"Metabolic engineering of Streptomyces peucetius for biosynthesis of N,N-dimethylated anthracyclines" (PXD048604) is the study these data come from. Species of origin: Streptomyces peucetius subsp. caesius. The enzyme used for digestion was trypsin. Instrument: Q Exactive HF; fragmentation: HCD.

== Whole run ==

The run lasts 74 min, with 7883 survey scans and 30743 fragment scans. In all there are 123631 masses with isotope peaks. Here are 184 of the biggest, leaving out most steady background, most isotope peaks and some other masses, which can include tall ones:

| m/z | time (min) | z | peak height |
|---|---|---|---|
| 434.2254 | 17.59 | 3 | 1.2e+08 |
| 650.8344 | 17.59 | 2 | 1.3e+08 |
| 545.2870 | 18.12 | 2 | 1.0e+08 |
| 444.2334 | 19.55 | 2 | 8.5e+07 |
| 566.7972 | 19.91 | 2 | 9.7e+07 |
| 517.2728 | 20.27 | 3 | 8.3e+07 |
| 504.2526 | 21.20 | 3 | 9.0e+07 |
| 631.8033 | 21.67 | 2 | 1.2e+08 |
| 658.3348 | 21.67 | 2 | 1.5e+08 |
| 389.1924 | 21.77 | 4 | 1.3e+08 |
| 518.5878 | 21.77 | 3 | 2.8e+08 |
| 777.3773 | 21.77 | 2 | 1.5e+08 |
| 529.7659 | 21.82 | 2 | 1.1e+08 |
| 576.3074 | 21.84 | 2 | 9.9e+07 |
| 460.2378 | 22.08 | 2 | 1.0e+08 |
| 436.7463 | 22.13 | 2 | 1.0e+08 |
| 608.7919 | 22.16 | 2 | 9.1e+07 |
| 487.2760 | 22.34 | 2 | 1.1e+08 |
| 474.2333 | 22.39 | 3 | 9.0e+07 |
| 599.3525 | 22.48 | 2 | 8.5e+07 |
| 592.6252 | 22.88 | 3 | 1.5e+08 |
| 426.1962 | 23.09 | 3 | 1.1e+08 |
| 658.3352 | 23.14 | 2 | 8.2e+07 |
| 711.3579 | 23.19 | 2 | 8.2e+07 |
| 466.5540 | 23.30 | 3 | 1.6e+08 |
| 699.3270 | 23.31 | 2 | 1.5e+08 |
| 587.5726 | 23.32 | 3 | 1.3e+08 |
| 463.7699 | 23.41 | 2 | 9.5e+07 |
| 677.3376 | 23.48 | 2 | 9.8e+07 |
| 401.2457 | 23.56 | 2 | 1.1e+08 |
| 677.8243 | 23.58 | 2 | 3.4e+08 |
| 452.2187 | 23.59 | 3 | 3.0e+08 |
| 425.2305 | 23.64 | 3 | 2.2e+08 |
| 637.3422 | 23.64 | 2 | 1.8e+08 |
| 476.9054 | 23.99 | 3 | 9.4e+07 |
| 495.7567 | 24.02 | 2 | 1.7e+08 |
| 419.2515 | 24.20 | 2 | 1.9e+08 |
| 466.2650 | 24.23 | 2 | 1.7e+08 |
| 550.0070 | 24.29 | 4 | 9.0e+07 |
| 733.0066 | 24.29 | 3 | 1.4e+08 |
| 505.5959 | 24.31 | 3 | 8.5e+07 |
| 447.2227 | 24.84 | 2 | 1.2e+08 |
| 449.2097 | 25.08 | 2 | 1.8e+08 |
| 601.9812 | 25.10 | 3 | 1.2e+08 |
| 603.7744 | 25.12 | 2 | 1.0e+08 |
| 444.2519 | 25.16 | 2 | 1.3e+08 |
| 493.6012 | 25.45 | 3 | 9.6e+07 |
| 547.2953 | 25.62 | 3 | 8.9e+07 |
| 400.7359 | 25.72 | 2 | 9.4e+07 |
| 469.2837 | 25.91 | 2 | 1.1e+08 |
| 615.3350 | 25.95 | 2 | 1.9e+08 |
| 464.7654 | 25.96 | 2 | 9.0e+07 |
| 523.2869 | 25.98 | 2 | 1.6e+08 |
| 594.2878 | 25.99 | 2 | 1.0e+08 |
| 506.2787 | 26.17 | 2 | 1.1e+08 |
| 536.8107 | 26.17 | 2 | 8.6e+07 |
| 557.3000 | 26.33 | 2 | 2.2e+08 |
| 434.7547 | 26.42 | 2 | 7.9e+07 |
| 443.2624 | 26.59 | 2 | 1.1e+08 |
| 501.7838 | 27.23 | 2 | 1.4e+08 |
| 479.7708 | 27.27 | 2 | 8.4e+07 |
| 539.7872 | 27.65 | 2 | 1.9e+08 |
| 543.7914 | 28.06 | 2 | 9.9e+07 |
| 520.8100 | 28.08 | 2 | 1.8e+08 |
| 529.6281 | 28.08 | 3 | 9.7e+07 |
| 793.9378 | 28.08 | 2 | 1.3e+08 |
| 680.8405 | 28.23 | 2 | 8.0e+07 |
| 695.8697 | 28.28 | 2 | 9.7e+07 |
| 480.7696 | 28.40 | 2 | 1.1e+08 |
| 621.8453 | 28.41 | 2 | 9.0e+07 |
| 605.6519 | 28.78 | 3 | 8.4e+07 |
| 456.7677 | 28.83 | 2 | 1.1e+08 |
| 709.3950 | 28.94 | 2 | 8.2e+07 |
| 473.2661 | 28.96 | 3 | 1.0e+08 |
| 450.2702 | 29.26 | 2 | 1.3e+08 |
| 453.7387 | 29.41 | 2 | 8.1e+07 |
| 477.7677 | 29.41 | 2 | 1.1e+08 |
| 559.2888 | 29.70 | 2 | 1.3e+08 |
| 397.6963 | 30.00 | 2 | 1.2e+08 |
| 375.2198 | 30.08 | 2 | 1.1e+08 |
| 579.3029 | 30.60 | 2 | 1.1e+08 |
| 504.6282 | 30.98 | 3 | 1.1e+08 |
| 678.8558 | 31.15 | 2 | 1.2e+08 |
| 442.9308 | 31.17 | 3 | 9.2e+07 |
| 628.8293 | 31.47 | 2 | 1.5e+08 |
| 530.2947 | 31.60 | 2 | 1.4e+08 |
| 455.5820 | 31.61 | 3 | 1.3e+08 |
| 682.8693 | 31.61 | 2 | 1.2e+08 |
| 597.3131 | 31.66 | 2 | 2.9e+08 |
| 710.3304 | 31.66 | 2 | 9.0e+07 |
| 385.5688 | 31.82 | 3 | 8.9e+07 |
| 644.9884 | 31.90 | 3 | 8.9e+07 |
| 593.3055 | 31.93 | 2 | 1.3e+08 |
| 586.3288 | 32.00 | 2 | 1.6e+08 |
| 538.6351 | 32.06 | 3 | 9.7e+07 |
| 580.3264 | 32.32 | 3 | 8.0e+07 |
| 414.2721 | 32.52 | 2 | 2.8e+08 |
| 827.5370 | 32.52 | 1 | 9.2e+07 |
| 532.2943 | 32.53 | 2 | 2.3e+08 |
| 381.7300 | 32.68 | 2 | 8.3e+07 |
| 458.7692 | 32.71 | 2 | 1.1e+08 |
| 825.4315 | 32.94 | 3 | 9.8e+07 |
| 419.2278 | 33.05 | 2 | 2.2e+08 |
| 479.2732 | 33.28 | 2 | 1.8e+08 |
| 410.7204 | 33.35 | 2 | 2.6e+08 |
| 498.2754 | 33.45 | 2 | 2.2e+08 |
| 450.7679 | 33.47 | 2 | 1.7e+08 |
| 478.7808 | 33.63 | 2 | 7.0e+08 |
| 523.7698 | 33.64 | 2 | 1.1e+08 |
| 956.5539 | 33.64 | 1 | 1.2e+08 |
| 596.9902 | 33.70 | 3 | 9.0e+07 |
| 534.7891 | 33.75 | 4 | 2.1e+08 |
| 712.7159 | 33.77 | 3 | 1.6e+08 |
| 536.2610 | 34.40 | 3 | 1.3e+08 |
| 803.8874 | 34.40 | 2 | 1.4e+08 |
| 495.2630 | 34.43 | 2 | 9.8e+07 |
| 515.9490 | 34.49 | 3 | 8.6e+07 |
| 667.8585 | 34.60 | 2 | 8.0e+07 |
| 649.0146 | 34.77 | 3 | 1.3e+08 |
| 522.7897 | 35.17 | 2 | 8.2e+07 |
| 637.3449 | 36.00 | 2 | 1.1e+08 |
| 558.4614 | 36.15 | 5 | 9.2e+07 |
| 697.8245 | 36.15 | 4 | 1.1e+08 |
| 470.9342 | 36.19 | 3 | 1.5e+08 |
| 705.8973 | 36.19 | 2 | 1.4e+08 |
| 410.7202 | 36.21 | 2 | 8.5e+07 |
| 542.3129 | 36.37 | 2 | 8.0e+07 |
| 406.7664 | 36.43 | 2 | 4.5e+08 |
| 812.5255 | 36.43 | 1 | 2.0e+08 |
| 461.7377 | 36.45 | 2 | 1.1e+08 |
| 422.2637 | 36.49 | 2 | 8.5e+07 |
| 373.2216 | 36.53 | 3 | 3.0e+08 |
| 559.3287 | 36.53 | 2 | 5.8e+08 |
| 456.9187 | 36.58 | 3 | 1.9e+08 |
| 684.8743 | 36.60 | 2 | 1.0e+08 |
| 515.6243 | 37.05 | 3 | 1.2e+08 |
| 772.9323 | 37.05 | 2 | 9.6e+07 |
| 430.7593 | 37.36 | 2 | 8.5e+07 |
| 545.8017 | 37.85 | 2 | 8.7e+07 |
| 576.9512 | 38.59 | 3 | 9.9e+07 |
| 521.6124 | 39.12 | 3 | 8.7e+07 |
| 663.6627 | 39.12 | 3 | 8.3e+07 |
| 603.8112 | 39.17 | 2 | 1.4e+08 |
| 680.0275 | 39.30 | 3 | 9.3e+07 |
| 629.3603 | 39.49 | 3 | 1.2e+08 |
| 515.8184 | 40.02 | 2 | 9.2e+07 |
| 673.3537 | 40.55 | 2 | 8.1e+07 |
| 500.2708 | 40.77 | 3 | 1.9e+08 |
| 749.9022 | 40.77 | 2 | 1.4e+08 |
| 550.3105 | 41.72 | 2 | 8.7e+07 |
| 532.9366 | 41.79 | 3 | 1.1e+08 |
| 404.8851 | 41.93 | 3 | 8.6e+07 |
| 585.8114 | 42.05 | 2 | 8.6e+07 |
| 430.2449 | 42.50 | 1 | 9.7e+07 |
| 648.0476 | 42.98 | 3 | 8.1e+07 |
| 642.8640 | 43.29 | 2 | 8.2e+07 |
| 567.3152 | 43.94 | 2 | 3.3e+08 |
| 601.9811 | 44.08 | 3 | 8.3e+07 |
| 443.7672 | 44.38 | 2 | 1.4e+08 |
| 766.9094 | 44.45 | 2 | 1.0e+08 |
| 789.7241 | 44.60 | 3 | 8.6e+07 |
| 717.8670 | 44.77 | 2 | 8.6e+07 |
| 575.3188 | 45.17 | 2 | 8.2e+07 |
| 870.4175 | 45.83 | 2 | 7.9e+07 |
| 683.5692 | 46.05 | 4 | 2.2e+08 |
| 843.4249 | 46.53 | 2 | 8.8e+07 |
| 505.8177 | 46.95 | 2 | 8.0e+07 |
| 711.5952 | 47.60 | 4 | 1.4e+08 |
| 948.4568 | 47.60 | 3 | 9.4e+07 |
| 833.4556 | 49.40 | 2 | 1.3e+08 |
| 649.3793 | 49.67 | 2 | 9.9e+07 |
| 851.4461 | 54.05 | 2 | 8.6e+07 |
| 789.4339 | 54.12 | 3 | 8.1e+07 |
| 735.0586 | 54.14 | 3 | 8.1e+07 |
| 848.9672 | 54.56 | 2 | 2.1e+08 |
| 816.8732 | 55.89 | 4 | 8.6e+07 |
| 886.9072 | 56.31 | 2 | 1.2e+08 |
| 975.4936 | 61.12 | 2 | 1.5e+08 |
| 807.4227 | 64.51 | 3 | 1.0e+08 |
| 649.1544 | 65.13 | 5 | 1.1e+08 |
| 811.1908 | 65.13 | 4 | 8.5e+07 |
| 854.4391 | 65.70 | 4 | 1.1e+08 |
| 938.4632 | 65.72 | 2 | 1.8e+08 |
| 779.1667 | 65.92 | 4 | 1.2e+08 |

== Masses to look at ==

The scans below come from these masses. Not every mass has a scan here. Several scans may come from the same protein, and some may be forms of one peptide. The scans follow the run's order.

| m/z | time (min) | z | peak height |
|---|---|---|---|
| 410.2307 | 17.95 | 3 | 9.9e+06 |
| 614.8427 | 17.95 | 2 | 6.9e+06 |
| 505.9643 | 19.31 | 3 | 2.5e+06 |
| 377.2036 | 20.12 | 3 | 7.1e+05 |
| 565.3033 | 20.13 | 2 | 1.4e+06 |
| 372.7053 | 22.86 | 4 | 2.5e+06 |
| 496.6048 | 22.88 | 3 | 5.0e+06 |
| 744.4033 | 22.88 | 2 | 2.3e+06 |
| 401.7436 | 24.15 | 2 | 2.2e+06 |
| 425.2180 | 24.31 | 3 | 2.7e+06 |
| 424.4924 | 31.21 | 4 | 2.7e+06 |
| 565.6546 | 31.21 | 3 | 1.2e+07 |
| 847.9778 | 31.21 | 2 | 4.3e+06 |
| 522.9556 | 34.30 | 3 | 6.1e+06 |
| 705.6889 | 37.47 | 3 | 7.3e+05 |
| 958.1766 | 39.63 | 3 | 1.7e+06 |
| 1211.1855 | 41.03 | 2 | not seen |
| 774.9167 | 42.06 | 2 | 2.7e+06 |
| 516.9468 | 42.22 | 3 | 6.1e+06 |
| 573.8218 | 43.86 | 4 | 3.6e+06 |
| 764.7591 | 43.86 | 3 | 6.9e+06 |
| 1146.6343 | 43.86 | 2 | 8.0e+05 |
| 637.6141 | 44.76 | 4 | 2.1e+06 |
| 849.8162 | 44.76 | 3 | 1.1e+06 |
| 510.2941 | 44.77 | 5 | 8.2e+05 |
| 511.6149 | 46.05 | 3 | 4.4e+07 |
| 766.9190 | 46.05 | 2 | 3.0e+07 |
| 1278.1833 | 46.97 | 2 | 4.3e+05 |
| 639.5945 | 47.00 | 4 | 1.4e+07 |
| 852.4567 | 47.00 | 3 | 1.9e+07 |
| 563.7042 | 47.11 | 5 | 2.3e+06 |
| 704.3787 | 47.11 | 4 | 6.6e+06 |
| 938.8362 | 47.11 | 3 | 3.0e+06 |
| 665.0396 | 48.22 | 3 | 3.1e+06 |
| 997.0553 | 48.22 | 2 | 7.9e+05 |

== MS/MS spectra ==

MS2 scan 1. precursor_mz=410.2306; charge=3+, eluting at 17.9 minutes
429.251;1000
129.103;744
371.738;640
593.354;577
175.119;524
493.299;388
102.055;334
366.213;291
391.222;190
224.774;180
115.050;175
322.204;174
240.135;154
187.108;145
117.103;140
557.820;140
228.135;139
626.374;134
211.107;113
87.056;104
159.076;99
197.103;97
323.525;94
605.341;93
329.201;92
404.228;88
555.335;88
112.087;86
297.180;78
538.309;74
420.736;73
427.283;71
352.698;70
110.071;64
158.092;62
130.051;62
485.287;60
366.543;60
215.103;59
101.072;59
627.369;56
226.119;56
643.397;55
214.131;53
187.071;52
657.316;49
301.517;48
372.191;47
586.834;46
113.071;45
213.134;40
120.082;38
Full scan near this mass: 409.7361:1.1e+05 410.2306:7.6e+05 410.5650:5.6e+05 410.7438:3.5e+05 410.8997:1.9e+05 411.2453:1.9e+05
Peptide: GGEKDVAQIRR
Certainty: almost certain, 99%
Labelled peaks: [(429.251, "y7++"), (371.738, "y6++"), (175.119, "y1"), (493.299, "y8++"), (102.055, "imm E"), (391.222, "y10+++"), (115.050, "b2"), (322.204, "y5++"), (187.108, "internal DV-CO"), (557.820, "y9++"), (626.374, "y5-NH3"), (87.056, "a2"), (159.076, "internal GE-CO"), (329.201, "y8+++"), (404.228, "precursor-H2O+++"), (555.335, "y4-NH3"), (112.087, "imm R-NH3"), (420.736, "y7-NH3++"), (158.092, "y1-NH3"), (215.103, "internal DV"), (101.072, "imm Q"), (643.397, "y5"), (187.071, "internal GE"), (657.316, "b7"), (372.191, "b4")]

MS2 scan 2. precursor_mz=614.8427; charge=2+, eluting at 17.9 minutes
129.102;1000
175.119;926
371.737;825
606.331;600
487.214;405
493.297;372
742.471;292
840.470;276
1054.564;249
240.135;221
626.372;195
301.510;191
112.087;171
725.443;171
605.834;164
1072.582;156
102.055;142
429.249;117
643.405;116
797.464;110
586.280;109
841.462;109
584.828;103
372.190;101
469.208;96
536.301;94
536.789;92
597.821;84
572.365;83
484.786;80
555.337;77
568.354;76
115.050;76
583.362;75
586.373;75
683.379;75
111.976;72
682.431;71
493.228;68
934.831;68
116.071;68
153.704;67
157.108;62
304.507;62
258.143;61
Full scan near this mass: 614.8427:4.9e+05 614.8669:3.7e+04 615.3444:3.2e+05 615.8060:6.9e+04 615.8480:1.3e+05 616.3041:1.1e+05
The same neutral mass as scan 1, in a different charge state and at about the same time. Recurring here: scan 1's b2, b4, y1, y5, y6++, y7++ and y8++.
Peptide: GGEKDVAQIRR
Certainty: almost certain, 99%
Labelled peaks: [(175.119, "y1"), (371.737, "y6++"), (606.331, "precursor-NH3++"), (487.214, "b5"), (493.297, "y8++"), (742.471, "y6"), (840.470, "y7-NH3"), (1054.564, "b10"), (240.135, "internal EK-H2O"), (626.372, "y5-NH3"), (112.087, "imm R-NH3"), (725.443, "y6-NH3"), (605.834, "precursor-H2O++"), (102.055, "imm E"), (429.249, "y7++"), (643.405, "y5"), (586.280, "b6"), (372.190, "b4"), (469.208, "b5-H2O"), (572.365, "y4"), (484.786, "y8-NH3++"), (555.337, "y4-NH3"), (115.050, "b2"), (157.108, "y1-H2O"), (258.143, "internal EK")]

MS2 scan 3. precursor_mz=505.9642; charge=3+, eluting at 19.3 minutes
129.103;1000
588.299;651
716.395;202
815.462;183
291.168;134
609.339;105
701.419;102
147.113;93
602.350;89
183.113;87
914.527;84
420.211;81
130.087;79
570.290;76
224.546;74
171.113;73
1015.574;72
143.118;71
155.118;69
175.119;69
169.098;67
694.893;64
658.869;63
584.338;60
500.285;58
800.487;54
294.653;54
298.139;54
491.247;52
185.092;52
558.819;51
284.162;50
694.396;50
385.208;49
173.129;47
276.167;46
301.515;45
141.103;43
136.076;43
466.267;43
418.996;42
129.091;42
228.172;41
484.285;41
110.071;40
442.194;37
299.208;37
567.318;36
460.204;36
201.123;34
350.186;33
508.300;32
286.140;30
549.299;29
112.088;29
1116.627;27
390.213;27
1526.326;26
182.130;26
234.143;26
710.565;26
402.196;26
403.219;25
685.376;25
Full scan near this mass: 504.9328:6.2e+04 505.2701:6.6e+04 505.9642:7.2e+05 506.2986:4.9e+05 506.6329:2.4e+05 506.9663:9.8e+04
Peptide: KAVTTTVVKPAEGSK
Certainty: almost certain, 99%
Labelled peaks: [(129.103, "y1-H2O"), (588.299, "y6"), (716.395, "y7"), (815.462, "y8"), (291.168, "y3"), (609.339, "y12++"), (701.419, "b7"), (147.113, "y1"), (602.350, "b6"), (183.113, "b2-NH3"), (914.527, "y9"), (420.211, "y4"), (130.087, "y1-NH3"), (570.290, "y6-H2O"), (171.113, "internal AV"), (1015.574, "y10"), (143.118, "internal AV-CO"), (169.098, "internal PA"), (694.893, "y14++ isotope"), (658.869, "y13++"), (584.338, "b6-H2O"), (500.285, "precursor-NH3+++"), (800.487, "b8"), (294.653, "y6++"), (298.139, "internal PAE"), (491.247, "y5"), (558.819, "y11++"), (694.396, "y14++"), (173.129, "internal VT-CO"), (141.103, "b3-H2O++"), (228.172, "internal VK"), (442.194, "internal PAEGS"), (299.208, "b3"), (201.123, "internal VT"), (350.186, "y7-NH3++"), (508.300, "y10++"), (286.140, "y6-NH3++"), (1116.627, "y11"), (182.130, "b2-H2O"), (234.143, "y2"), (402.196, "y4-H2O"), (403.219, "internal VTTT")]

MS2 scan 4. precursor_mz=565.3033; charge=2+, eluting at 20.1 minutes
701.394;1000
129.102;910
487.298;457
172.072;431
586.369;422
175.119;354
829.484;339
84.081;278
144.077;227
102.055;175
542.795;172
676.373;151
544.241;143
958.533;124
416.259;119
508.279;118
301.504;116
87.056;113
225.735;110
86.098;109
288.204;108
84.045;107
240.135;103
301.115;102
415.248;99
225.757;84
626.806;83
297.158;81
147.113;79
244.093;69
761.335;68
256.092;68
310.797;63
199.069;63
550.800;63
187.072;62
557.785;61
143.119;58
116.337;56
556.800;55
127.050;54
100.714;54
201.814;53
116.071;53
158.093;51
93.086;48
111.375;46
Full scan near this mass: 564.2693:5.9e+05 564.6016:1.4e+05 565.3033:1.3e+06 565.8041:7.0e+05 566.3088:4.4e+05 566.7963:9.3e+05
Peptide: [Carbamidomethyl]-GGEKDVAQIR
Certainty: highly likely, 90%
Labelled peaks: [(701.394, "y6"), (487.298, "y4"), (172.072, "b2"), (586.369, "y5"), (175.119, "y1"), (829.484, "y7"), (84.081, "imm K-NH3"), (144.077, "a2"), (102.055, "imm E"), (544.241, "b5"), (958.533, "y8"), (416.259, "y3"), (508.279, "y9++"), (87.056, "a1"), (86.098, "imm L/I"), (288.204, "y2"), (84.045, "imm E-H2O"), (301.115, "b3"), (415.248, "y7++"), (187.072, "internal GE"), (158.093, "y1-NH3")]

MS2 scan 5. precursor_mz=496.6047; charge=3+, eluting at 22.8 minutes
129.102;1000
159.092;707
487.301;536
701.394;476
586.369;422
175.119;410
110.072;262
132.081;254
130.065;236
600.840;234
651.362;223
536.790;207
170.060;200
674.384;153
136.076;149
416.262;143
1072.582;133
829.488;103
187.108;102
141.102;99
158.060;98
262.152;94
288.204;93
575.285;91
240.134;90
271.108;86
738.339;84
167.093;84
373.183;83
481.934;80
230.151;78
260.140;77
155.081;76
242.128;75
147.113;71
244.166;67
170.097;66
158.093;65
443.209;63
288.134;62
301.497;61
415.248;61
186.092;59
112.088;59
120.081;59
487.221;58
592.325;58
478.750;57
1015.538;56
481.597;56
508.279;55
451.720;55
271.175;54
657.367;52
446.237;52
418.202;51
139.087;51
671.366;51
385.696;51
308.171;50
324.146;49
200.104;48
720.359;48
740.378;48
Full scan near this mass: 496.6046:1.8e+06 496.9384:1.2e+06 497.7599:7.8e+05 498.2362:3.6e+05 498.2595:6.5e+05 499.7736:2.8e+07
Against scan 4, this peptide measures about 358.20 Da heavier. The peaks in common include scan 4's y2, y3, y4, y5, y6, y7, y7++ and y9++.
Peptide: WTKGGEKDVAQIR
Certainty: almost certain, 99%
Labelled peaks: [(159.092, "imm W"), (487.301, "y4"), (701.394, "y6"), (586.369, "y5"), (175.119, "y1"), (600.840, "y11++"), (651.362, "y12++"), (536.790, "y10++"), (416.262, "y3"), (1072.582, "y10"), (829.488, "y7"), (288.204, "y2"), (230.151, "internal TK"), (260.140, "a2"), (158.093, "y1-NH3"), (443.209, "b8-NH3++"), (288.134, "b2"), (415.248, "y7++"), (112.088, "imm R-NH3"), (592.325, "y11-NH3++"), (508.279, "y9++"), (451.720, "b8++"), (271.175, "y2-NH3"), (385.696, "b7-NH3++"), (200.104, "b3-NH3++")]

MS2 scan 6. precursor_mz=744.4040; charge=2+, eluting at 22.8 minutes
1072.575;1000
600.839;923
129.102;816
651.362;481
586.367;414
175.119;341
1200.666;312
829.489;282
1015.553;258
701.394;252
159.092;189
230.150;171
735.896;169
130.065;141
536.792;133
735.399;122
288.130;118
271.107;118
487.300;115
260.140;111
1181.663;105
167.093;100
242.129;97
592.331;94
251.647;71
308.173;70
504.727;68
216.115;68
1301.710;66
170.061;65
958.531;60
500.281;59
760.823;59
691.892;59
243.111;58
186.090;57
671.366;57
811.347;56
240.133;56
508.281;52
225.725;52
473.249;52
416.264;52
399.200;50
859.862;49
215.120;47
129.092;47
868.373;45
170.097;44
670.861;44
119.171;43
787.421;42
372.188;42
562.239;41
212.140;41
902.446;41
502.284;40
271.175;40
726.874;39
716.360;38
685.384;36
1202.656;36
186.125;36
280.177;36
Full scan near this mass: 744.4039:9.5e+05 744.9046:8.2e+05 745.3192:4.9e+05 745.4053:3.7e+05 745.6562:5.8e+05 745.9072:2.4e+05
The same neutral mass as scan 5, at another charge and at about the same time. Shared peaks include that scan's y5, y6, y7, y9++, y10, y10++, y11++ and y12++.
Peptide: WTKGGEKDVAQIR
Certainty: almost certain, 99%
Labelled peaks: [(1072.575, "y10"), (600.839, "y11++"), (651.362, "y12++"), (586.367, "y5"), (175.119, "y1"), (1200.666, "y11"), (829.489, "y7"), (1015.553, "y9"), (701.394, "y6"), (159.092, "imm W"), (230.150, "internal TK"), (735.896, "precursor-NH3++"), (536.792, "y10++"), (735.399, "precursor-H2O++"), (288.130, "b2"), (487.300, "y4"), (260.140, "a2"), (592.331, "y11-NH3++"), (1301.710, "y12"), (958.531, "y8"), (508.281, "y9++"), (473.249, "b4"), (416.264, "y3"), (399.200, "b3-NH3"), (372.188, "internal KGGE"), (212.140, "internal TK-H2O"), (902.446, "b8"), (271.175, "y2-NH3"), (186.125, "internal KG")]

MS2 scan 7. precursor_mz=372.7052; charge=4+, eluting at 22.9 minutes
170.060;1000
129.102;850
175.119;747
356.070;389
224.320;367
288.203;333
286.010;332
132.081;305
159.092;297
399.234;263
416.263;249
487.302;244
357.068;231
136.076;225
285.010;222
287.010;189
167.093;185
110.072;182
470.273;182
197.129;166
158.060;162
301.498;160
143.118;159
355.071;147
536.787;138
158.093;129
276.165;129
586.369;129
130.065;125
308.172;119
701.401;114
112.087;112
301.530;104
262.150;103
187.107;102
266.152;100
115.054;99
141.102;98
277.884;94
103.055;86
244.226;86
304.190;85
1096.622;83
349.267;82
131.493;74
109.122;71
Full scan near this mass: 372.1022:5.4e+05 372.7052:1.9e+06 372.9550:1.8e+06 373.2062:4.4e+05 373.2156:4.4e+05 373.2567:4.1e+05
Same neutral mass as scan 5, in a different charge state and at about the same time. Recurring here: that scan's y1, y2, y3, y4, y5, y6 and y10++.
Peptide: WTKGGEKDVAQIR
Certainty: almost certain, 99%
Labelled peaks: [(175.119, "y1"), (288.203, "y2"), (159.092, "imm W"), (399.234, "y3-NH3"), (416.263, "y3"), (487.302, "y4"), (470.273, "y4-NH3"), (536.787, "y10++"), (158.093, "y1-NH3"), (586.369, "y5"), (701.401, "y6"), (112.087, "imm R-NH3")]

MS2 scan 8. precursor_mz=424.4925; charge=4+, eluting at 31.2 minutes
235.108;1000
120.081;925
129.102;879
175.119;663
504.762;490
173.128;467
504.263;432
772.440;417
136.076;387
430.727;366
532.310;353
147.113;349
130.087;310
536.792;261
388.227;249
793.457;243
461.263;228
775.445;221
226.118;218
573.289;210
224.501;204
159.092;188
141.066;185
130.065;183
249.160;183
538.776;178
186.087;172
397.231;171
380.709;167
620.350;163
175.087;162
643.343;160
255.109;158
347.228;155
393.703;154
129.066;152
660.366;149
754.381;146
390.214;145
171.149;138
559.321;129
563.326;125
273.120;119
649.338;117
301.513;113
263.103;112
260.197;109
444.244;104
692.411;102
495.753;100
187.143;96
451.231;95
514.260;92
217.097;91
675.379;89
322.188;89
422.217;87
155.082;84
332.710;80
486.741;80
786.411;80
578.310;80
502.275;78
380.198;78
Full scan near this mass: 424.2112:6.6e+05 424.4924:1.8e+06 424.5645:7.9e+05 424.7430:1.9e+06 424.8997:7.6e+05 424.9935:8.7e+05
Peptide: KIHEIATIEQANSIK
Certainty: almost certain, 99%
Labelled peaks: [(129.102, "y1-H2O"), (532.310, "y5"), (147.113, "y1"), (130.087, "y1-NH3"), (388.227, "b7-H2O++"), (793.457, "b7"), (775.445, "b7-H2O"), (397.231, "b7++"), (643.343, "y6-NH3"), (347.228, "y3"), (660.366, "y6"), (260.197, "y2"), (444.244, "y4-NH3"), (692.411, "b6"), (675.379, "b6-NH3"), (502.275, "y9++")]

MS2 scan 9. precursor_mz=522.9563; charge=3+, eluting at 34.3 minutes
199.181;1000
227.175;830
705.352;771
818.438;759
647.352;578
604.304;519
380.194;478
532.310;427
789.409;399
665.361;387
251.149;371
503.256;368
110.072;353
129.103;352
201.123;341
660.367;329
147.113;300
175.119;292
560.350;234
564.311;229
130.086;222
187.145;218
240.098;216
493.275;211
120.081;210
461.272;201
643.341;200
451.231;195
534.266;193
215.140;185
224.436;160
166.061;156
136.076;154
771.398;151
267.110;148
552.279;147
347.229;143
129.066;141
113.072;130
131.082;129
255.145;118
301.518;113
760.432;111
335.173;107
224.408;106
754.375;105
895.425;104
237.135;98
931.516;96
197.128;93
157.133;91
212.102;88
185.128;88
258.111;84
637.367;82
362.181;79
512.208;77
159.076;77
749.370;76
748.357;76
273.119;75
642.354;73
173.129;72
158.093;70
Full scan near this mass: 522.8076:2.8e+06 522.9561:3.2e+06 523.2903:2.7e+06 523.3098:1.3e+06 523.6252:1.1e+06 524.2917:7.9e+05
Against scan 8, this peptide measures about 128.09 Da lighter. The peaks in common include that scan's y1, y3, y5 and y6. Moved by the same mass: that scan's b6 to 564.311 (b5 here), b7 to 665.361 (b6 here).
Peptide: IHEIATIEQANSIK
Certainty: almost certain, 99%
Labelled peaks: [(647.352, "b6-H2O"), (380.194, "b3"), (532.310, "y5"), (789.409, "y7"), (665.361, "b6"), (251.149, "b2"), (110.072, "imm H"), (129.103, "y1-H2O"), (660.367, "y6"), (147.113, "y1"), (564.311, "b5"), (130.086, "y1-NH3"), (493.275, "b4"), (461.272, "y4"), (643.341, "y6-NH3"), (451.231, "internal HEIA"), (771.398, "y7-H2O"), (347.229, "y3"), (760.432, "b7-H2O"), (637.367, "a6"), (362.181, "b3-H2O"), (273.119, "internal ANS"), (642.354, "y6-H2O")]
Another precursor seems to contribute: LLLTTGSSPR/2 at m/z 522.81, with y1 175.119, b2 227.175, y5 503.256, y6 604.304, y7 705.352, y8 818.438, y9 931.516

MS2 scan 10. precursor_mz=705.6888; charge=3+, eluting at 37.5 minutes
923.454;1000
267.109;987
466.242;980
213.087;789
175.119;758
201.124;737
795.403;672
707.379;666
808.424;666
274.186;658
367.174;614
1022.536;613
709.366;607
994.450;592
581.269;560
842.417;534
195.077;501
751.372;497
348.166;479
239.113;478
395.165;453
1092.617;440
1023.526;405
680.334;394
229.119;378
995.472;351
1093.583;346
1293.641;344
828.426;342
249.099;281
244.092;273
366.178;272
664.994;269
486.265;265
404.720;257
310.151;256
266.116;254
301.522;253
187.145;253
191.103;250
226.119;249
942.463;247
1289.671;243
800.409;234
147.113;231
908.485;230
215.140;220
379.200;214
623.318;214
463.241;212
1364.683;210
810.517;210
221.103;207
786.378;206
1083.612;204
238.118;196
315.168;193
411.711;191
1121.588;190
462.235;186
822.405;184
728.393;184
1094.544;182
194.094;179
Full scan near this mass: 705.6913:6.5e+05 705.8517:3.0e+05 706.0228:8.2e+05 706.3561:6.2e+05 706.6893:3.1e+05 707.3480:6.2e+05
Peptide: HEVSGLGAAGDVVDVKDGYAR
Certainty: almost certain, 99%
Labelled peaks: [(923.454, "y8"), (267.109, "b2"), (466.242, "y4"), (175.119, "y1"), (201.124, "internal EV-CO"), (808.424, "y7"), (1022.536, "y9"), (709.366, "y6"), (994.450, "b11"), (581.269, "y5"), (751.372, "b8"), (348.166, "b3-H2O"), (239.113, "a2"), (680.334, "b7"), (229.119, "internal EV"), (1293.641, "y12"), (249.099, "b2-H2O"), (244.092, "internal AGD"), (366.178, "b3"), (404.720, "y7++"), (623.318, "b6"), (1364.683, "y13"), (315.168, "internal SGLG"), (411.711, "b9++"), (1121.588, "y10"), (462.235, "y8++"), (822.405, "b9")]

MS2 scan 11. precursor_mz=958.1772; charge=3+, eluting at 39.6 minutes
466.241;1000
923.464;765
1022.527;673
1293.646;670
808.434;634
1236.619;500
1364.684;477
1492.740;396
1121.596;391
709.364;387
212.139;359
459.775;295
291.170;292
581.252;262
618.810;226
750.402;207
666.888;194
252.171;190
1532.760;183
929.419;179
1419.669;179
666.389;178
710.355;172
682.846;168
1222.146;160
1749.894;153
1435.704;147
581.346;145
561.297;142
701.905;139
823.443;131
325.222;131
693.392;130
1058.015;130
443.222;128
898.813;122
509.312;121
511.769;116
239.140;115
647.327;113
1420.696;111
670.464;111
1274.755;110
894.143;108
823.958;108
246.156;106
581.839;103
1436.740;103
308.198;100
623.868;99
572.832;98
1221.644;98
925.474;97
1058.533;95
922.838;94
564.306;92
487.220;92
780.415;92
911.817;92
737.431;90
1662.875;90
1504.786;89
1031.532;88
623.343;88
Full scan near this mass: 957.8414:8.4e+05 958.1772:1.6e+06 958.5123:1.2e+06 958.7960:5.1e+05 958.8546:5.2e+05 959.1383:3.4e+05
Against scan 10, this peptide measures about 757.47 Da heavier. Shared peaks include scan 10's y4, y6, y7, y8, y9, y10, y12 and y13.
Peptide: [Acetyl]-M[Oxidation]KIILTHEVSGLGAAGDVVDVKDGYAR
Certainty: more likely than not, 75%
Other candidates: M[Oxidation]K[Acetyl]IILTHEVSGLGAAGDVVDVKDGYAR, less likely, 15%
Labelled peaks (best match): [(466.241, "y4"), (923.464, "y8"), (1022.527, "y9"), (1293.646, "y12"), (808.434, "y7"), (1236.619, "y11"), (1364.684, "y13"), (1492.740, "y15"), (1121.596, "y10"), (709.364, "y6"), (618.810, "y11++"), (682.846, "y13++"), (1222.146, "y24++ isotope"), (1749.894, "y18"), (1435.704, "y14"), (561.297, "y10++"), (511.769, "y9++"), (647.327, "y12++"), (246.156, "y2"), (1221.644, "y24++")]

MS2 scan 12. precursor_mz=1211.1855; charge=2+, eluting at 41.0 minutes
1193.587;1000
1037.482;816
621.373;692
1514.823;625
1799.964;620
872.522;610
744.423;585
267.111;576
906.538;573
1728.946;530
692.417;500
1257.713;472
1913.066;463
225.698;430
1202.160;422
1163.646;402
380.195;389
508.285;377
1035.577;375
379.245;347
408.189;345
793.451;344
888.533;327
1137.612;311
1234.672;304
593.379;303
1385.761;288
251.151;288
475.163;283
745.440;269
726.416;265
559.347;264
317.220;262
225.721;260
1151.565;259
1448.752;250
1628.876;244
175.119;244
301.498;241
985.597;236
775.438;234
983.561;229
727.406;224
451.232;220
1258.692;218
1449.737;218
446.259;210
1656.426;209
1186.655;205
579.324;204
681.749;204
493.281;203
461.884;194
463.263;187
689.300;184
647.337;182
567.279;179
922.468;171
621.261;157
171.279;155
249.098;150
Peptide: KIHEIATIEQANSIKGQLEAVK picked at isotope +1
Certainty: almost certain, 99%
Labelled peaks: [(621.373, "b5"), (1514.823, "y14"), (1799.964, "y17"), (872.522, "y8"), (744.423, "y7"), (267.111, "internal HE"), (906.538, "b8"), (1728.946, "y16"), (692.417, "b6"), (1257.713, "y12"), (1913.066, "y18"), (1202.160, "precursor-NH3++"), (1163.646, "b10"), (508.285, "b4"), (1035.577, "b9"), (379.245, "b3"), (793.451, "b7"), (888.533, "b8-H2O"), (1137.612, "b21++"), (1234.672, "b11"), (593.379, "a5"), (1385.761, "y13"), (251.151, "internal IH"), (726.416, "y7-H2O"), (559.347, "y5"), (317.220, "y3"), (985.597, "y9"), (775.438, "b7-H2O"), (727.406, "y7-NH3"), (451.232, "internal HEIA"), (446.259, "y4"), (249.098, "internal HE-H2O")]

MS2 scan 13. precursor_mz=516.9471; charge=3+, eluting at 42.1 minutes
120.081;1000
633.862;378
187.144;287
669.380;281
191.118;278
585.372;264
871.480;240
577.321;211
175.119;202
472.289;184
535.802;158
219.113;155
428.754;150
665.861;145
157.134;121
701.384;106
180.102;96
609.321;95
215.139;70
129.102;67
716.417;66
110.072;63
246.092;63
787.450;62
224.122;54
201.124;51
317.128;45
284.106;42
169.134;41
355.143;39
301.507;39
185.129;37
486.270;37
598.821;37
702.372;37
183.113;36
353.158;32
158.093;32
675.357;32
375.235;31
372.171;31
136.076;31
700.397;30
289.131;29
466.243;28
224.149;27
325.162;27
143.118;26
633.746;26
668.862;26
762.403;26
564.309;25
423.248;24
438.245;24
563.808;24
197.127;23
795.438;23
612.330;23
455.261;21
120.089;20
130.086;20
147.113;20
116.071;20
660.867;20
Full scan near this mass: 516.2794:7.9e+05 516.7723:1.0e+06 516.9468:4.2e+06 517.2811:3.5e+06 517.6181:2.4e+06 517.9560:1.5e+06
Peptide: FALM[Oxidation]VDRVEPTVR
Certainty: almost certain, 99%
Labelled peaks: [(120.081, "imm F"), (633.862, "y11-CH4SO++"), (669.380, "y12-CH4SO++"), (191.118, "a2"), (577.321, "y10-CH4SO++"), (175.119, "y1"), (472.289, "y4"), (535.802, "y9++"), (219.113, "b2"), (428.754, "y7++"), (665.861, "y11++"), (157.134, "internal AL-CO"), (701.384, "y12++"), (609.321, "y10++"), (201.124, "internal TV"), (185.129, "internal AL"), (486.270, "y8++"), (183.113, "internal TV-H2O"), (158.093, "y1-NH3"), (375.235, "y3"), (700.397, "y6"), (466.243, "b8-NH3++"), (455.261, "y4-NH3")]
Another precursor seems to contribute: GGMAMPITVR/2 at m/z 516.77, with b3 246.092, b4 317.128, y5 585.372, y6 716.417, y7 787.450

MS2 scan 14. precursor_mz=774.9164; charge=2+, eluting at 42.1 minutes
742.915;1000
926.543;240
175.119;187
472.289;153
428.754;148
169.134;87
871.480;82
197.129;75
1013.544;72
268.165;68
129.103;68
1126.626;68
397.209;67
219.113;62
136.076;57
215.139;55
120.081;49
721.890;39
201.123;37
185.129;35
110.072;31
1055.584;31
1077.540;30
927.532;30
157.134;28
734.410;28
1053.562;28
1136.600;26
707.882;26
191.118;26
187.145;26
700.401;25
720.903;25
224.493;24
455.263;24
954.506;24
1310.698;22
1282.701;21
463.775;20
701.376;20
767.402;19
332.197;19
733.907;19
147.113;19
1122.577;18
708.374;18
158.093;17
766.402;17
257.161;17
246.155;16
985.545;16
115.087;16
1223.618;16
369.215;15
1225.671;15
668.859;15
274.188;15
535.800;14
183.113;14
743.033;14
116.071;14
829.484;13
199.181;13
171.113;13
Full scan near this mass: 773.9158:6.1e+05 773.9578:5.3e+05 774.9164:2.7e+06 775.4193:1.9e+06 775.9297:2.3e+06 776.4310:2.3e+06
Same neutral mass as scan 13, at another charge and at about the same time. The peaks in common include scan 13's b2, y1, y4, y6, y7++, y9++ and y12++.
Peptide: FALM[Oxidation]VDRVEPTVR
Certainty: almost certain, 99%
Labelled peaks: [(742.915, "precursor-CH4SO++"), (175.119, "y1"), (472.289, "y4"), (428.754, "y7++"), (1013.544, "b9-CH4SO"), (219.113, "b2"), (120.081, "imm F"), (1077.540, "b9"), (1053.562, "y9-NH3"), (191.118, "a2"), (700.401, "y6"), (455.263, "y4-NH3"), (954.506, "y8-NH3"), (701.376, "y12++"), (332.197, "b3"), (158.093, "y1-NH3"), (766.402, "precursor-NH3++"), (257.161, "y2-NH3"), (274.188, "y2"), (535.800, "y9++")]

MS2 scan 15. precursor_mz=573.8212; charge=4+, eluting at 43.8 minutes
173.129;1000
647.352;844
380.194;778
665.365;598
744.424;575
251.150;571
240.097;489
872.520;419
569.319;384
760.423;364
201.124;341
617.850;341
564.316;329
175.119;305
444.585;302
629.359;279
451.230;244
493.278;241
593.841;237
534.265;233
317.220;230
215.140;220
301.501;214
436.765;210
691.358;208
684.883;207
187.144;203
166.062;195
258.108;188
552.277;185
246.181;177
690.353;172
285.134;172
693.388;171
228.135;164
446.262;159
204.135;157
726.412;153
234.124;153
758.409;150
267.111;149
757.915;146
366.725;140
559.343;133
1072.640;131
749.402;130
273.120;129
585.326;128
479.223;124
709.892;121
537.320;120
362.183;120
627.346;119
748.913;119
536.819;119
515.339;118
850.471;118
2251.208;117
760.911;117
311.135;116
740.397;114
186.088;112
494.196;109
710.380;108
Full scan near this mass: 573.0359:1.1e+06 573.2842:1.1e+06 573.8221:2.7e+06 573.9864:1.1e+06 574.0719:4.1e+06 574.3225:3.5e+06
Compared with scan 9, this peptide measures about 725.41 Da heavier. Shared peaks include scan 9's b2, b3, b4, b5 and b6. Moved by the same mass: that scan's y1 to 872.520 (y8 here), y3 to 1072.640 (y10 here).
Peptide: IHEIATIEQANSIKGQLEAVK
Certainty: almost certain, 99%
Labelled peaks: [(173.129, "internal SI-CO"), (647.352, "b6-H2O"), (380.194, "b3"), (665.365, "b6"), (744.424, "y7"), (251.150, "b2"), (240.097, "internal EQ-H2O"), (872.520, "y8"), (569.319, "precursor-H2O++++"), (760.423, "b7-H2O"), (201.124, "internal SI"), (564.316, "b5"), (629.359, "y12++"), (451.230, "internal HEIA"), (493.278, "b4"), (593.841, "y11++"), (317.220, "y3"), (215.140, "internal TI"), (436.765, "y8++"), (684.883, "y13-NH3++"), (187.144, "internal TI-CO"), (258.108, "internal EQ"), (246.181, "y2"), (693.388, "y13++"), (446.262, "y4"), (726.412, "y7-H2O"), (267.111, "internal HE"), (757.915, "y14++"), (559.343, "y5"), (1072.640, "y10"), (749.402, "y14-NH3++"), (273.120, "internal ANS"), (585.326, "y11-NH3++"), (537.320, "y10++ isotope"), (362.183, "b3-H2O"), (748.913, "y14-H2O++"), (536.819, "y10++"), (186.088, "internal AN")]

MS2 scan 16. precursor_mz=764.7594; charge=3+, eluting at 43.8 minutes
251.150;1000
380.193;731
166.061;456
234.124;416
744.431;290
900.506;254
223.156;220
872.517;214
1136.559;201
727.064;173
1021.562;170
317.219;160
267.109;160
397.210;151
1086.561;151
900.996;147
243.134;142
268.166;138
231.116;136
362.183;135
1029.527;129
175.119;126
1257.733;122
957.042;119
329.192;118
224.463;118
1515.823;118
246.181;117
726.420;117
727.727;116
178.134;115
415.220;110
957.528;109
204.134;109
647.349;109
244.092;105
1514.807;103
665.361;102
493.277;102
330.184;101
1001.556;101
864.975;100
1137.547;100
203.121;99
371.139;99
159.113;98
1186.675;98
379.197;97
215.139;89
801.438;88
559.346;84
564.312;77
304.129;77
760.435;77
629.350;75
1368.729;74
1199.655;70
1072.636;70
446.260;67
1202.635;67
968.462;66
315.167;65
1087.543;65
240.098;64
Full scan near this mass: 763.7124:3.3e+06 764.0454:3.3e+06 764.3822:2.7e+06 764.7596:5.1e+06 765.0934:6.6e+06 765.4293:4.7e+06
The same neutral mass as scan 15, in a different charge state and at about the same time. The peaks in common include that scan's b6, y2, y3, y4, y5, y7, y8 and y10.
Peptide: IHEIATIEQANSIKGQLEAVK
Certainty: almost certain, 99%
Labelled peaks: [(251.150, "b2"), (380.193, "b3"), (744.431, "y7"), (900.506, "y17++"), (223.156, "a2"), (872.517, "y8"), (727.064, "y20+++"), (1021.562, "y19++"), (317.219, "y3"), (267.109, "internal HE"), (243.134, "internal EI"), (362.183, "b3-H2O"), (1257.733, "y12"), (957.042, "y18++"), (1515.823, "y14 isotope"), (246.181, "y2"), (726.420, "y7-H2O"), (415.220, "internal EIAT"), (647.349, "b6-H2O"), (1514.807, "y14"), (665.361, "b6"), (493.277, "b4"), (864.975, "y16++"), (159.113, "y3++"), (1186.675, "y11"), (215.139, "internal TI"), (559.346, "y5"), (564.312, "b5"), (760.435, "b7-H2O"), (1368.729, "y13-NH3"), (1072.636, "y10"), (446.260, "y4"), (1202.635, "b11-H2O"), (315.167, "internal NSI")]

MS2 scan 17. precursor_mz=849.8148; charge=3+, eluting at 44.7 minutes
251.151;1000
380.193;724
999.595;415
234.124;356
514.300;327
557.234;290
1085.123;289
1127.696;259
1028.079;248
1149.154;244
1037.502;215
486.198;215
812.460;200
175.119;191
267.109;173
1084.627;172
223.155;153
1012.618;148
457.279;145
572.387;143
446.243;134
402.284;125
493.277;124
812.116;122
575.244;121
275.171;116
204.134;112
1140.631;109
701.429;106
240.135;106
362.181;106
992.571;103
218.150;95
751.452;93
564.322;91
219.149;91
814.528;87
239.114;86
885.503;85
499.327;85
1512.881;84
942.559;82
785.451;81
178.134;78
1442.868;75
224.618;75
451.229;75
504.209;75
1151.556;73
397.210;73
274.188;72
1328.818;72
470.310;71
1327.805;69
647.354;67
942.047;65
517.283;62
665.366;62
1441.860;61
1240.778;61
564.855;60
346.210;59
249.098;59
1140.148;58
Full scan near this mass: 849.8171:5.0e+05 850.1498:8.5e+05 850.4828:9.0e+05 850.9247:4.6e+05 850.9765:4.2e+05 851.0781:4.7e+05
Relative to scan 16, this peptide measures about 255.17 Da heavier. Shared peaks include that scan's b2, b3, b4, b5 and b6. Shifted by that mass: that scan's y3 to 572.387 (y5 here), y4 to 701.429 (y6 here), y5 to 814.528 (y7 here), y7 to 999.595 (y9 here), y8 to 1127.696 (y10 here).
Peptide: IHEIATIEQANSIKGQLEAVKVR
Certainty: almost certain, 99%
Labelled peaks: [(251.151, "b2"), (380.193, "b3"), (999.595, "y9"), (1085.123, "y20++ isotope"), (1127.696, "y10"), (1028.079, "y19++"), (1149.154, "y21++"), (812.460, "y15-NH3++"), (175.119, "y1"), (267.109, "internal HE"), (1084.627, "y20++"), (223.155, "a2"), (572.387, "y5"), (402.284, "y3"), (493.277, "b4"), (812.116, "y22+++"), (1140.631, "y21-NH3++"), (701.429, "y6"), (362.181, "b3-H2O"), (992.571, "y18++"), (564.322, "b5"), (814.528, "y7"), (239.114, "internal HE-CO"), (885.503, "y16++"), (1512.881, "y14"), (942.559, "y8"), (1442.868, "y13 isotope"), (451.229, "internal HEIA"), (274.188, "y2"), (1328.818, "y12 isotope"), (1327.805, "y12"), (647.354, "b6-H2O"), (942.047, "y17++"), (665.366, "b6"), (1441.860, "y13"), (1240.778, "y11"), (249.098, "internal HE-H2O"), (1140.148, "y21-H2O++")]

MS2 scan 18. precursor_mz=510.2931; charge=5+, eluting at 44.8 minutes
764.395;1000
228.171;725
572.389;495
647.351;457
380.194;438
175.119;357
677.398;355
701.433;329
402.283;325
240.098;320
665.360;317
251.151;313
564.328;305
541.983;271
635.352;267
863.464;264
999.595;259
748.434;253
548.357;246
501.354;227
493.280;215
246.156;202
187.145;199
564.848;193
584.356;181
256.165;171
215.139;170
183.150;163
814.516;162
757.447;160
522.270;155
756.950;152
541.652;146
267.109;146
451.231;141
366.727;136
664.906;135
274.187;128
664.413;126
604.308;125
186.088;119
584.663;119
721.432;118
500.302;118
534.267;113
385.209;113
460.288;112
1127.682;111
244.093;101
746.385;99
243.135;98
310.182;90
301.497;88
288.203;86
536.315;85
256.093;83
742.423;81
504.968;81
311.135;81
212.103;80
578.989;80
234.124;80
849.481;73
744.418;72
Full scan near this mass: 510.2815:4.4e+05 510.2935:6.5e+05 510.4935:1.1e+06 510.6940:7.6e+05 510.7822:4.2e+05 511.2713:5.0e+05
The same neutral mass as scan 17, at another charge and at about the same time. Recurring here: scan 17's y1, y2, y3, y5, y6, y7, y9 and y10.
Peptide: IHEIATIEQANSIKGQLEAVKVR
Certainty: almost certain, 99%
Labelled peaks: [(572.389, "y5"), (647.351, "b6-H2O"), (380.194, "b3"), (175.119, "y1"), (701.433, "y6"), (402.283, "y3"), (665.360, "b6"), (251.151, "b2"), (999.595, "y9"), (748.434, "y14-NH3++"), (501.354, "y4"), (493.280, "b4"), (814.516, "y7"), (757.447, "y14++ isotope"), (756.950, "y14++"), (451.231, "internal HEIA"), (274.187, "y2"), (664.413, "y12++"), (721.432, "y13++"), (500.302, "y9++"), (1127.682, "y10"), (504.968, "y14+++")]

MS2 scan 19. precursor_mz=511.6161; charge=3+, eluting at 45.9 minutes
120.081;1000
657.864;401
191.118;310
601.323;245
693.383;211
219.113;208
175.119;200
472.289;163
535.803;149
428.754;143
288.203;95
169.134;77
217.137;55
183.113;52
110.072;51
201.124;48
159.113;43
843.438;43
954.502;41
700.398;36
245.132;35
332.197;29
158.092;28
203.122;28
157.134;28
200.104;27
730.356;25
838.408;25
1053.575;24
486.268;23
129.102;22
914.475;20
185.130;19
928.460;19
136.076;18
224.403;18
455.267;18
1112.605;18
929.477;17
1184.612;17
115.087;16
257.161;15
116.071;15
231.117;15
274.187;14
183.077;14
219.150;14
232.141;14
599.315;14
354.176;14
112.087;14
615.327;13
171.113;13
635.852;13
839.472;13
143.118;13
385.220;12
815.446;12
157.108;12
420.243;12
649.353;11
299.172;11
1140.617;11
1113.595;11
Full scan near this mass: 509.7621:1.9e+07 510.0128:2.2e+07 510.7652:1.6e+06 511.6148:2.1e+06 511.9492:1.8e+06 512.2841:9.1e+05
Compared with scan 14, this peptide measures about 15.99 Da lighter. Shared peaks include scan 14's b2, b3, y1, y2, y4, y6, y7++ and y9++. Moved by the same mass, divided by the ion's charge: that scan's y12++ to 693.383.
Peptide: FALMVDRVEPTVR
Certainty: almost certain, 98%
Labelled peaks: [(120.081, "imm F"), (657.864, "y11++"), (191.118, "a2"), (693.383, "y12++"), (219.113, "b2"), (175.119, "y1"), (472.289, "y4"), (535.803, "y9++"), (428.754, "y7++"), (217.137, "internal LM-CO"), (183.113, "internal TV-H2O"), (201.124, "internal TV"), (954.502, "y8-NH3"), (700.398, "y6"), (245.132, "internal LM"), (332.197, "b3"), (158.092, "y1-NH3"), (203.122, "internal MV-CO"), (157.134, "internal AL-CO"), (1053.575, "y9-NH3"), (486.268, "y8++"), (185.130, "internal AL"), (455.267, "y4-NH3"), (1184.612, "y10-NH3"), (257.161, "y2-NH3"), (231.117, "internal MV"), (274.187, "y2"), (112.087, "imm R-NH3"), (839.472, "y7-NH3"), (385.220, "internal RVE"), (157.108, "y1-H2O"), (420.243, "y7-NH3++"), (649.353, "y11-NH3++")]

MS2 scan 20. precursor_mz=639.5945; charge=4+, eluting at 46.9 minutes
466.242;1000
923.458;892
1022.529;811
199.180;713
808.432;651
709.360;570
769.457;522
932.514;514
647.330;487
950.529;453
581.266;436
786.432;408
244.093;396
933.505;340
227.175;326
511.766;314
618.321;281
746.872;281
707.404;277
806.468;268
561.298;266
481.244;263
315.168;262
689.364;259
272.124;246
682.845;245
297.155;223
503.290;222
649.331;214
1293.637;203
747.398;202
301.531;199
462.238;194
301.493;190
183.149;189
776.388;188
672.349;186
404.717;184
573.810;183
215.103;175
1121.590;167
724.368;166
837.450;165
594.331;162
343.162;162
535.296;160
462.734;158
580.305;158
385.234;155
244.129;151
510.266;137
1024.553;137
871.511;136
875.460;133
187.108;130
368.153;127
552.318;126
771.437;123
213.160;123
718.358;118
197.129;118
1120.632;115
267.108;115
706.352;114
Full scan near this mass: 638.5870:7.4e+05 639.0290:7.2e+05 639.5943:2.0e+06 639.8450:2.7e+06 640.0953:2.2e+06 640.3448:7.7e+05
Against scan 10, this peptide measures about 440.30 Da heavier. Recurring here: scan 10's y6, y7, y7++, y8, y8++, y9, y10 and y12. Shifted by that mass: that scan's b2 to 707.404 (b6 here), b3 to 806.468 (b7 here), b7 to 1120.632 (b11 here).
Peptide: IILTHEVSGLGAAGDVVDVKDGYAR
Certainty: almost certain, 99%
Labelled peaks: [(466.242, "y4"), (923.458, "y8"), (1022.529, "y9"), (199.180, "a2"), (808.432, "y7"), (709.360, "y6"), (932.514, "b9-H2O"), (647.330, "y12++"), (950.529, "b9"), (581.266, "y5"), (244.093, "internal AGD"), (227.175, "b2"), (511.766, "y9++"), (746.872, "y15++"), (707.404, "b6"), (806.468, "b7"), (561.298, "y10++"), (272.124, "internal GDV"), (682.845, "y13++"), (1293.637, "y12"), (462.238, "y8++"), (404.717, "y7++"), (215.103, "internal DV"), (1121.590, "y10"), (343.162, "internal AGDV"), (244.129, "internal KD"), (187.108, "internal VS"), (368.153, "internal THE"), (718.358, "y14++"), (1120.632, "b11"), (267.108, "internal HE")]
Another precursor seems to contribute: KGEVSFVQGLTPAQAAALK/3 at m/z 639.03, with b3 315.168, b7 747.398, y8 769.457, b8 875.460

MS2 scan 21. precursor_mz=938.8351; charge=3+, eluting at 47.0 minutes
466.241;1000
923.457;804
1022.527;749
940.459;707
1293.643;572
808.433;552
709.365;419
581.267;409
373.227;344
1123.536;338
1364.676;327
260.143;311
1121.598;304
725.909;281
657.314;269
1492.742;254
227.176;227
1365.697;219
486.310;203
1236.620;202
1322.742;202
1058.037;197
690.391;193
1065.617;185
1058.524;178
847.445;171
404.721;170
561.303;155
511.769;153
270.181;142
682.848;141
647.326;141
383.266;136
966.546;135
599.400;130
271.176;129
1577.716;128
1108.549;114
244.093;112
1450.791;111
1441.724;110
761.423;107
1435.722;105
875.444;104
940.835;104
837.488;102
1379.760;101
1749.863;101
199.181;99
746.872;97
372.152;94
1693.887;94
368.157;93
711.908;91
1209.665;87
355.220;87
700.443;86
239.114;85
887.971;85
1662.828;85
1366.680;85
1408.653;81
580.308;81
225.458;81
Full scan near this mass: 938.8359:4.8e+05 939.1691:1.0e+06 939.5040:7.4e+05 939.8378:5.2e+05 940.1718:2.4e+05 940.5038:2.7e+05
Against scan 20, the neutral mass is about 259.13 Da heavier. Shared peaks include that scan's y9, y9++, y10, y10++, y12, y12++, y13++ and y15++. Moved by the same mass: scan 20's b2 to 486.310 (b4 here), b6 to 966.546 (b8 here), b7 to 1065.617 (b9 here), b9 to 1209.665 (b11 here), b11 to 1379.760 (b13 here).
Peptide: MKIILTHEVSGLGAAGDVVDVKDGYAR
Certainty: almost certain, 99%
Labelled peaks: [(466.241, "y4"), (923.457, "y8"), (1022.527, "y9"), (1293.643, "y12"), (808.433, "y7"), (709.365, "y6"), (581.267, "y5"), (373.227, "b3"), (1364.676, "y13"), (260.143, "b2"), (1121.598, "y10"), (725.909, "b14++"), (1492.742, "y15"), (227.176, "internal II"), (486.310, "b4"), (1236.620, "y11"), (1322.742, "b12"), (1058.037, "y21++"), (690.391, "b13++"), (1065.617, "b9"), (847.445, "b17++"), (404.721, "y7++"), (561.303, "y10++"), (511.769, "y9++"), (682.848, "y13++"), (647.326, "y12++"), (966.546, "b8"), (599.400, "b5"), (1108.549, "y22++"), (244.093, "internal AGD"), (1450.791, "b14"), (761.423, "b15++"), (1435.722, "y14"), (875.444, "y18++"), (837.488, "b7"), (1379.760, "b13"), (1749.863, "y18"), (199.181, "internal II-CO"), (746.872, "y15++"), (1693.887, "b17"), (368.157, "internal THE"), (1209.665, "b11"), (355.220, "b3-H2O"), (700.443, "b6"), (239.114, "internal TH"), (887.971, "b18-H2O++"), (1662.828, "y17")]

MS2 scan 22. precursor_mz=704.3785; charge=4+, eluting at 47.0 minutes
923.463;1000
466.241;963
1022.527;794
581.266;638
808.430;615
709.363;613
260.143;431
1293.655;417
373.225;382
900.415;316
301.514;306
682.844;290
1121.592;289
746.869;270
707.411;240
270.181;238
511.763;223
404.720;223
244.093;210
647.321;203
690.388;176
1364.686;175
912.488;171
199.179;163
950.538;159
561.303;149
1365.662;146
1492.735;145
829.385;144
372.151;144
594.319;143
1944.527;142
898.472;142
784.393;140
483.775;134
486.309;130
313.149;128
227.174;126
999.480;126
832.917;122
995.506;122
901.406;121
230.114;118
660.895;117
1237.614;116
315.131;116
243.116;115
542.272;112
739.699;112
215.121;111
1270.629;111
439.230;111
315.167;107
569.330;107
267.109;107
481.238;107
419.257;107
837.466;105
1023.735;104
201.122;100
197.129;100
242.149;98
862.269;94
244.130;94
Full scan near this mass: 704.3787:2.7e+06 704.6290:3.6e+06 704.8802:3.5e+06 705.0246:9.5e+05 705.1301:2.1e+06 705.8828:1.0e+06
Same neutral mass as scan 21, at another charge and at about the same time. Recurring here: that scan's y10, y10++, y12, y12++, y13, y13++, y15 and y15++.
Peptide: MKIILTHEVSGLGAAGDVVDVKDGYAR
Certainty: almost certain, 99%
Labelled peaks: [(923.463, "y8"), (466.241, "y4"), (1022.527, "y9"), (581.266, "y5"), (808.430, "y7"), (709.363, "y6"), (260.143, "b2"), (1293.655, "y12"), (373.225, "b3"), (682.844, "y13++"), (1121.592, "y10"), (746.869, "y15++"), (511.763, "y9++"), (404.720, "y7++"), (244.093, "internal AGD"), (647.321, "y12++"), (690.388, "b13++"), (1364.686, "y13"), (199.179, "internal II-CO"), (561.303, "y10++"), (1492.735, "y15"), (483.775, "b8++"), (486.309, "b4"), (227.174, "internal II"), (995.506, "b20-NH3++"), (315.131, "internal AAGD"), (243.116, "b2-NH3"), (315.167, "internal SGLG"), (267.109, "internal HE"), (481.238, "internal LTHE"), (419.257, "b7++"), (242.149, "internal LGA"), (244.130, "internal KD")]

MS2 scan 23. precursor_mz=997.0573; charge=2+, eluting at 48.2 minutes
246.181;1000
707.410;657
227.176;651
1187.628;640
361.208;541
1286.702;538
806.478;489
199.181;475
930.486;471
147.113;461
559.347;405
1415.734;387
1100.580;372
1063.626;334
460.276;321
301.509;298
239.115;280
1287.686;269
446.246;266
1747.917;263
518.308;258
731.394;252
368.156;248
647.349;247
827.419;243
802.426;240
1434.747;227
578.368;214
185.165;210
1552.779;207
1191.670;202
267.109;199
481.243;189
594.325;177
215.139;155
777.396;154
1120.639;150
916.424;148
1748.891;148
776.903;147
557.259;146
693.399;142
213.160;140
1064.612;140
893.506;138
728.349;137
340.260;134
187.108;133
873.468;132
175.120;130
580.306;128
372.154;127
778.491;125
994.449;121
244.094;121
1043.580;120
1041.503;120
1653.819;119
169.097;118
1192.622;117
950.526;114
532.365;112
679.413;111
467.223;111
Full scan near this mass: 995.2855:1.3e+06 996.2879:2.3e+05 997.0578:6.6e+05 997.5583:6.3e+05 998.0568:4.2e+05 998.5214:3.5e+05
Compared with scan 20, the neutral mass is about 562.25 Da lighter. Shared peaks include scan 20's b2, b6, b7, b9 and b11. Moved by the same mass: that scan's y6 to 147.113 (y1 here), y7 to 246.181 (y2 here), y8 to 361.208 (y3 here), y9 to 460.276 (y4 here), y10 to 559.347 (y5 here).
Peptide: IILTHEVSGLGAAGDVVDVK
Certainty: almost certain, 99%
Labelled peaks: [(246.181, "y2"), (707.410, "b6"), (227.176, "b2"), (1187.628, "y13"), (361.208, "y3"), (1286.702, "y14"), (806.478, "b7"), (199.181, "a2"), (930.486, "y10"), (147.113, "y1"), (559.347, "y5"), (1415.734, "y15"), (1100.580, "y12"), (1063.626, "b10"), (460.276, "y4"), (239.115, "internal TH"), (1747.917, "b18"), (731.394, "y7"), (368.156, "internal THE"), (827.419, "y17++"), (802.426, "y8"), (1434.747, "b15"), (578.368, "b5"), (1552.779, "y16"), (1191.670, "b12"), (267.109, "internal HE"), (481.243, "internal LTHE"), (594.325, "y13++"), (215.139, "internal LT"), (1120.639, "b11"), (1748.891, "y18-H2O"), (776.903, "y16++"), (893.506, "b8"), (340.260, "b3"), (187.108, "internal VS"), (873.468, "y9"), (244.094, "internal AGD"), (1043.580, "y11"), (1653.819, "y17"), (169.097, "internal VS-H2O"), (950.526, "b9"), (679.413, "a6"), (467.223, "internal THEV")]

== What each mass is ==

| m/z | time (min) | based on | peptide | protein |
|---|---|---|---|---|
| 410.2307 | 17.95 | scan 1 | GGEKDVAQIRR | rplI |
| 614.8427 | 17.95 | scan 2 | GGEKDVAQIRR | rplI |
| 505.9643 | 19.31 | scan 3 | KAVTTTVVKPAEGSK | - |
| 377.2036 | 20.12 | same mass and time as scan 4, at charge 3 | [Carbamidomethyl]-GGEKDVAQIR | rplI |
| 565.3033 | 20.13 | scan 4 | [Carbamidomethyl]-GGEKDVAQIR | rplI |
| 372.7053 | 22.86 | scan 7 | WTKGGEKDVAQIR | rplI |
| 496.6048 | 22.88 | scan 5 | WTKGGEKDVAQIR | rplI |
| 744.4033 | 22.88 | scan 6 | WTKGGEKDVAQIR | rplI |
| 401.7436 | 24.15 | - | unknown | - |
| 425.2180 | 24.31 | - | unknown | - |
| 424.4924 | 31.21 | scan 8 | KIHEIATIEQANSIK | rplI |
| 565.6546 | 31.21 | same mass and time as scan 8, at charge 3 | KIHEIATIEQANSIK | rplI |
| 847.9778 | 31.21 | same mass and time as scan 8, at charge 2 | KIHEIATIEQANSIK | rplI |
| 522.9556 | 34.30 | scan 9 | IHEIATIEQANSIK | rplI |
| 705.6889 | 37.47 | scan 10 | HEVSGLGAAGDVVDVKDGYAR | rplI |
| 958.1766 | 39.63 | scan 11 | [Acetyl]-M[Oxidation]KIILTHEVSGLGAAGDVVDVKDGYAR (site uncertain) | rplI |
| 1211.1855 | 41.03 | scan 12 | KIHEIATIEQANSIKGQLEAVK picked at isotope +1 | rplI |
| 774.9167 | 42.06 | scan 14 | FALM[Oxidation]VDRVEPTVR | - |
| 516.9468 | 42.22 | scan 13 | FALM[Oxidation]VDRVEPTVR | - |
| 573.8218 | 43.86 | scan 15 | IHEIATIEQANSIKGQLEAVK | rplI |
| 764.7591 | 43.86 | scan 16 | IHEIATIEQANSIKGQLEAVK | rplI |
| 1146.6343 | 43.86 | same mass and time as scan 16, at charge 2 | IHEIATIEQANSIKGQLEAVK | rplI |
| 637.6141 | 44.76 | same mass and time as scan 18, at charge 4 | IHEIATIEQANSIKGQLEAVKVR | rplI |
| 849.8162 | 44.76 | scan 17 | IHEIATIEQANSIKGQLEAVKVR | rplI |
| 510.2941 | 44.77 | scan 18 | IHEIATIEQANSIKGQLEAVKVR | rplI |
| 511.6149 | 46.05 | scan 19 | FALMVDRVEPTVR | - |
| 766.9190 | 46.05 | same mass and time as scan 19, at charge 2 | FALMVDRVEPTVR | - |
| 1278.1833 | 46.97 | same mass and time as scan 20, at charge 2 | IILTHEVSGLGAAGDVVDVKDGYAR | rplI |
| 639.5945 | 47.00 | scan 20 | IILTHEVSGLGAAGDVVDVKDGYAR | rplI |
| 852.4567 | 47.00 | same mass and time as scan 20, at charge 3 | IILTHEVSGLGAAGDVVDVKDGYAR | rplI |
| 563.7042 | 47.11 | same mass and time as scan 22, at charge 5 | MKIILTHEVSGLGAAGDVVDVKDGYAR | rplI |
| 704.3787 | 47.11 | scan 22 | MKIILTHEVSGLGAAGDVVDVKDGYAR | rplI |
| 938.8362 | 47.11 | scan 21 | MKIILTHEVSGLGAAGDVVDVKDGYAR | rplI |
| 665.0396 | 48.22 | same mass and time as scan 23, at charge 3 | IILTHEVSGLGAAGDVVDVK | rplI |
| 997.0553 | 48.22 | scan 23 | IILTHEVSGLGAAGDVVDVK | rplI |

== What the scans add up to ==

- Scans 1, 2, 4, 5, 6, 7, 8, 9, 10, 11, 12, 15, 16, 17, 18, 20, 21, 22 and 23: 12 peptides of Large ribosomal subunit protein bL9 (rplI, A0ABY6IBA9). These scans cover residues 1-27, 39-52 and 55-78 of its 148 residues.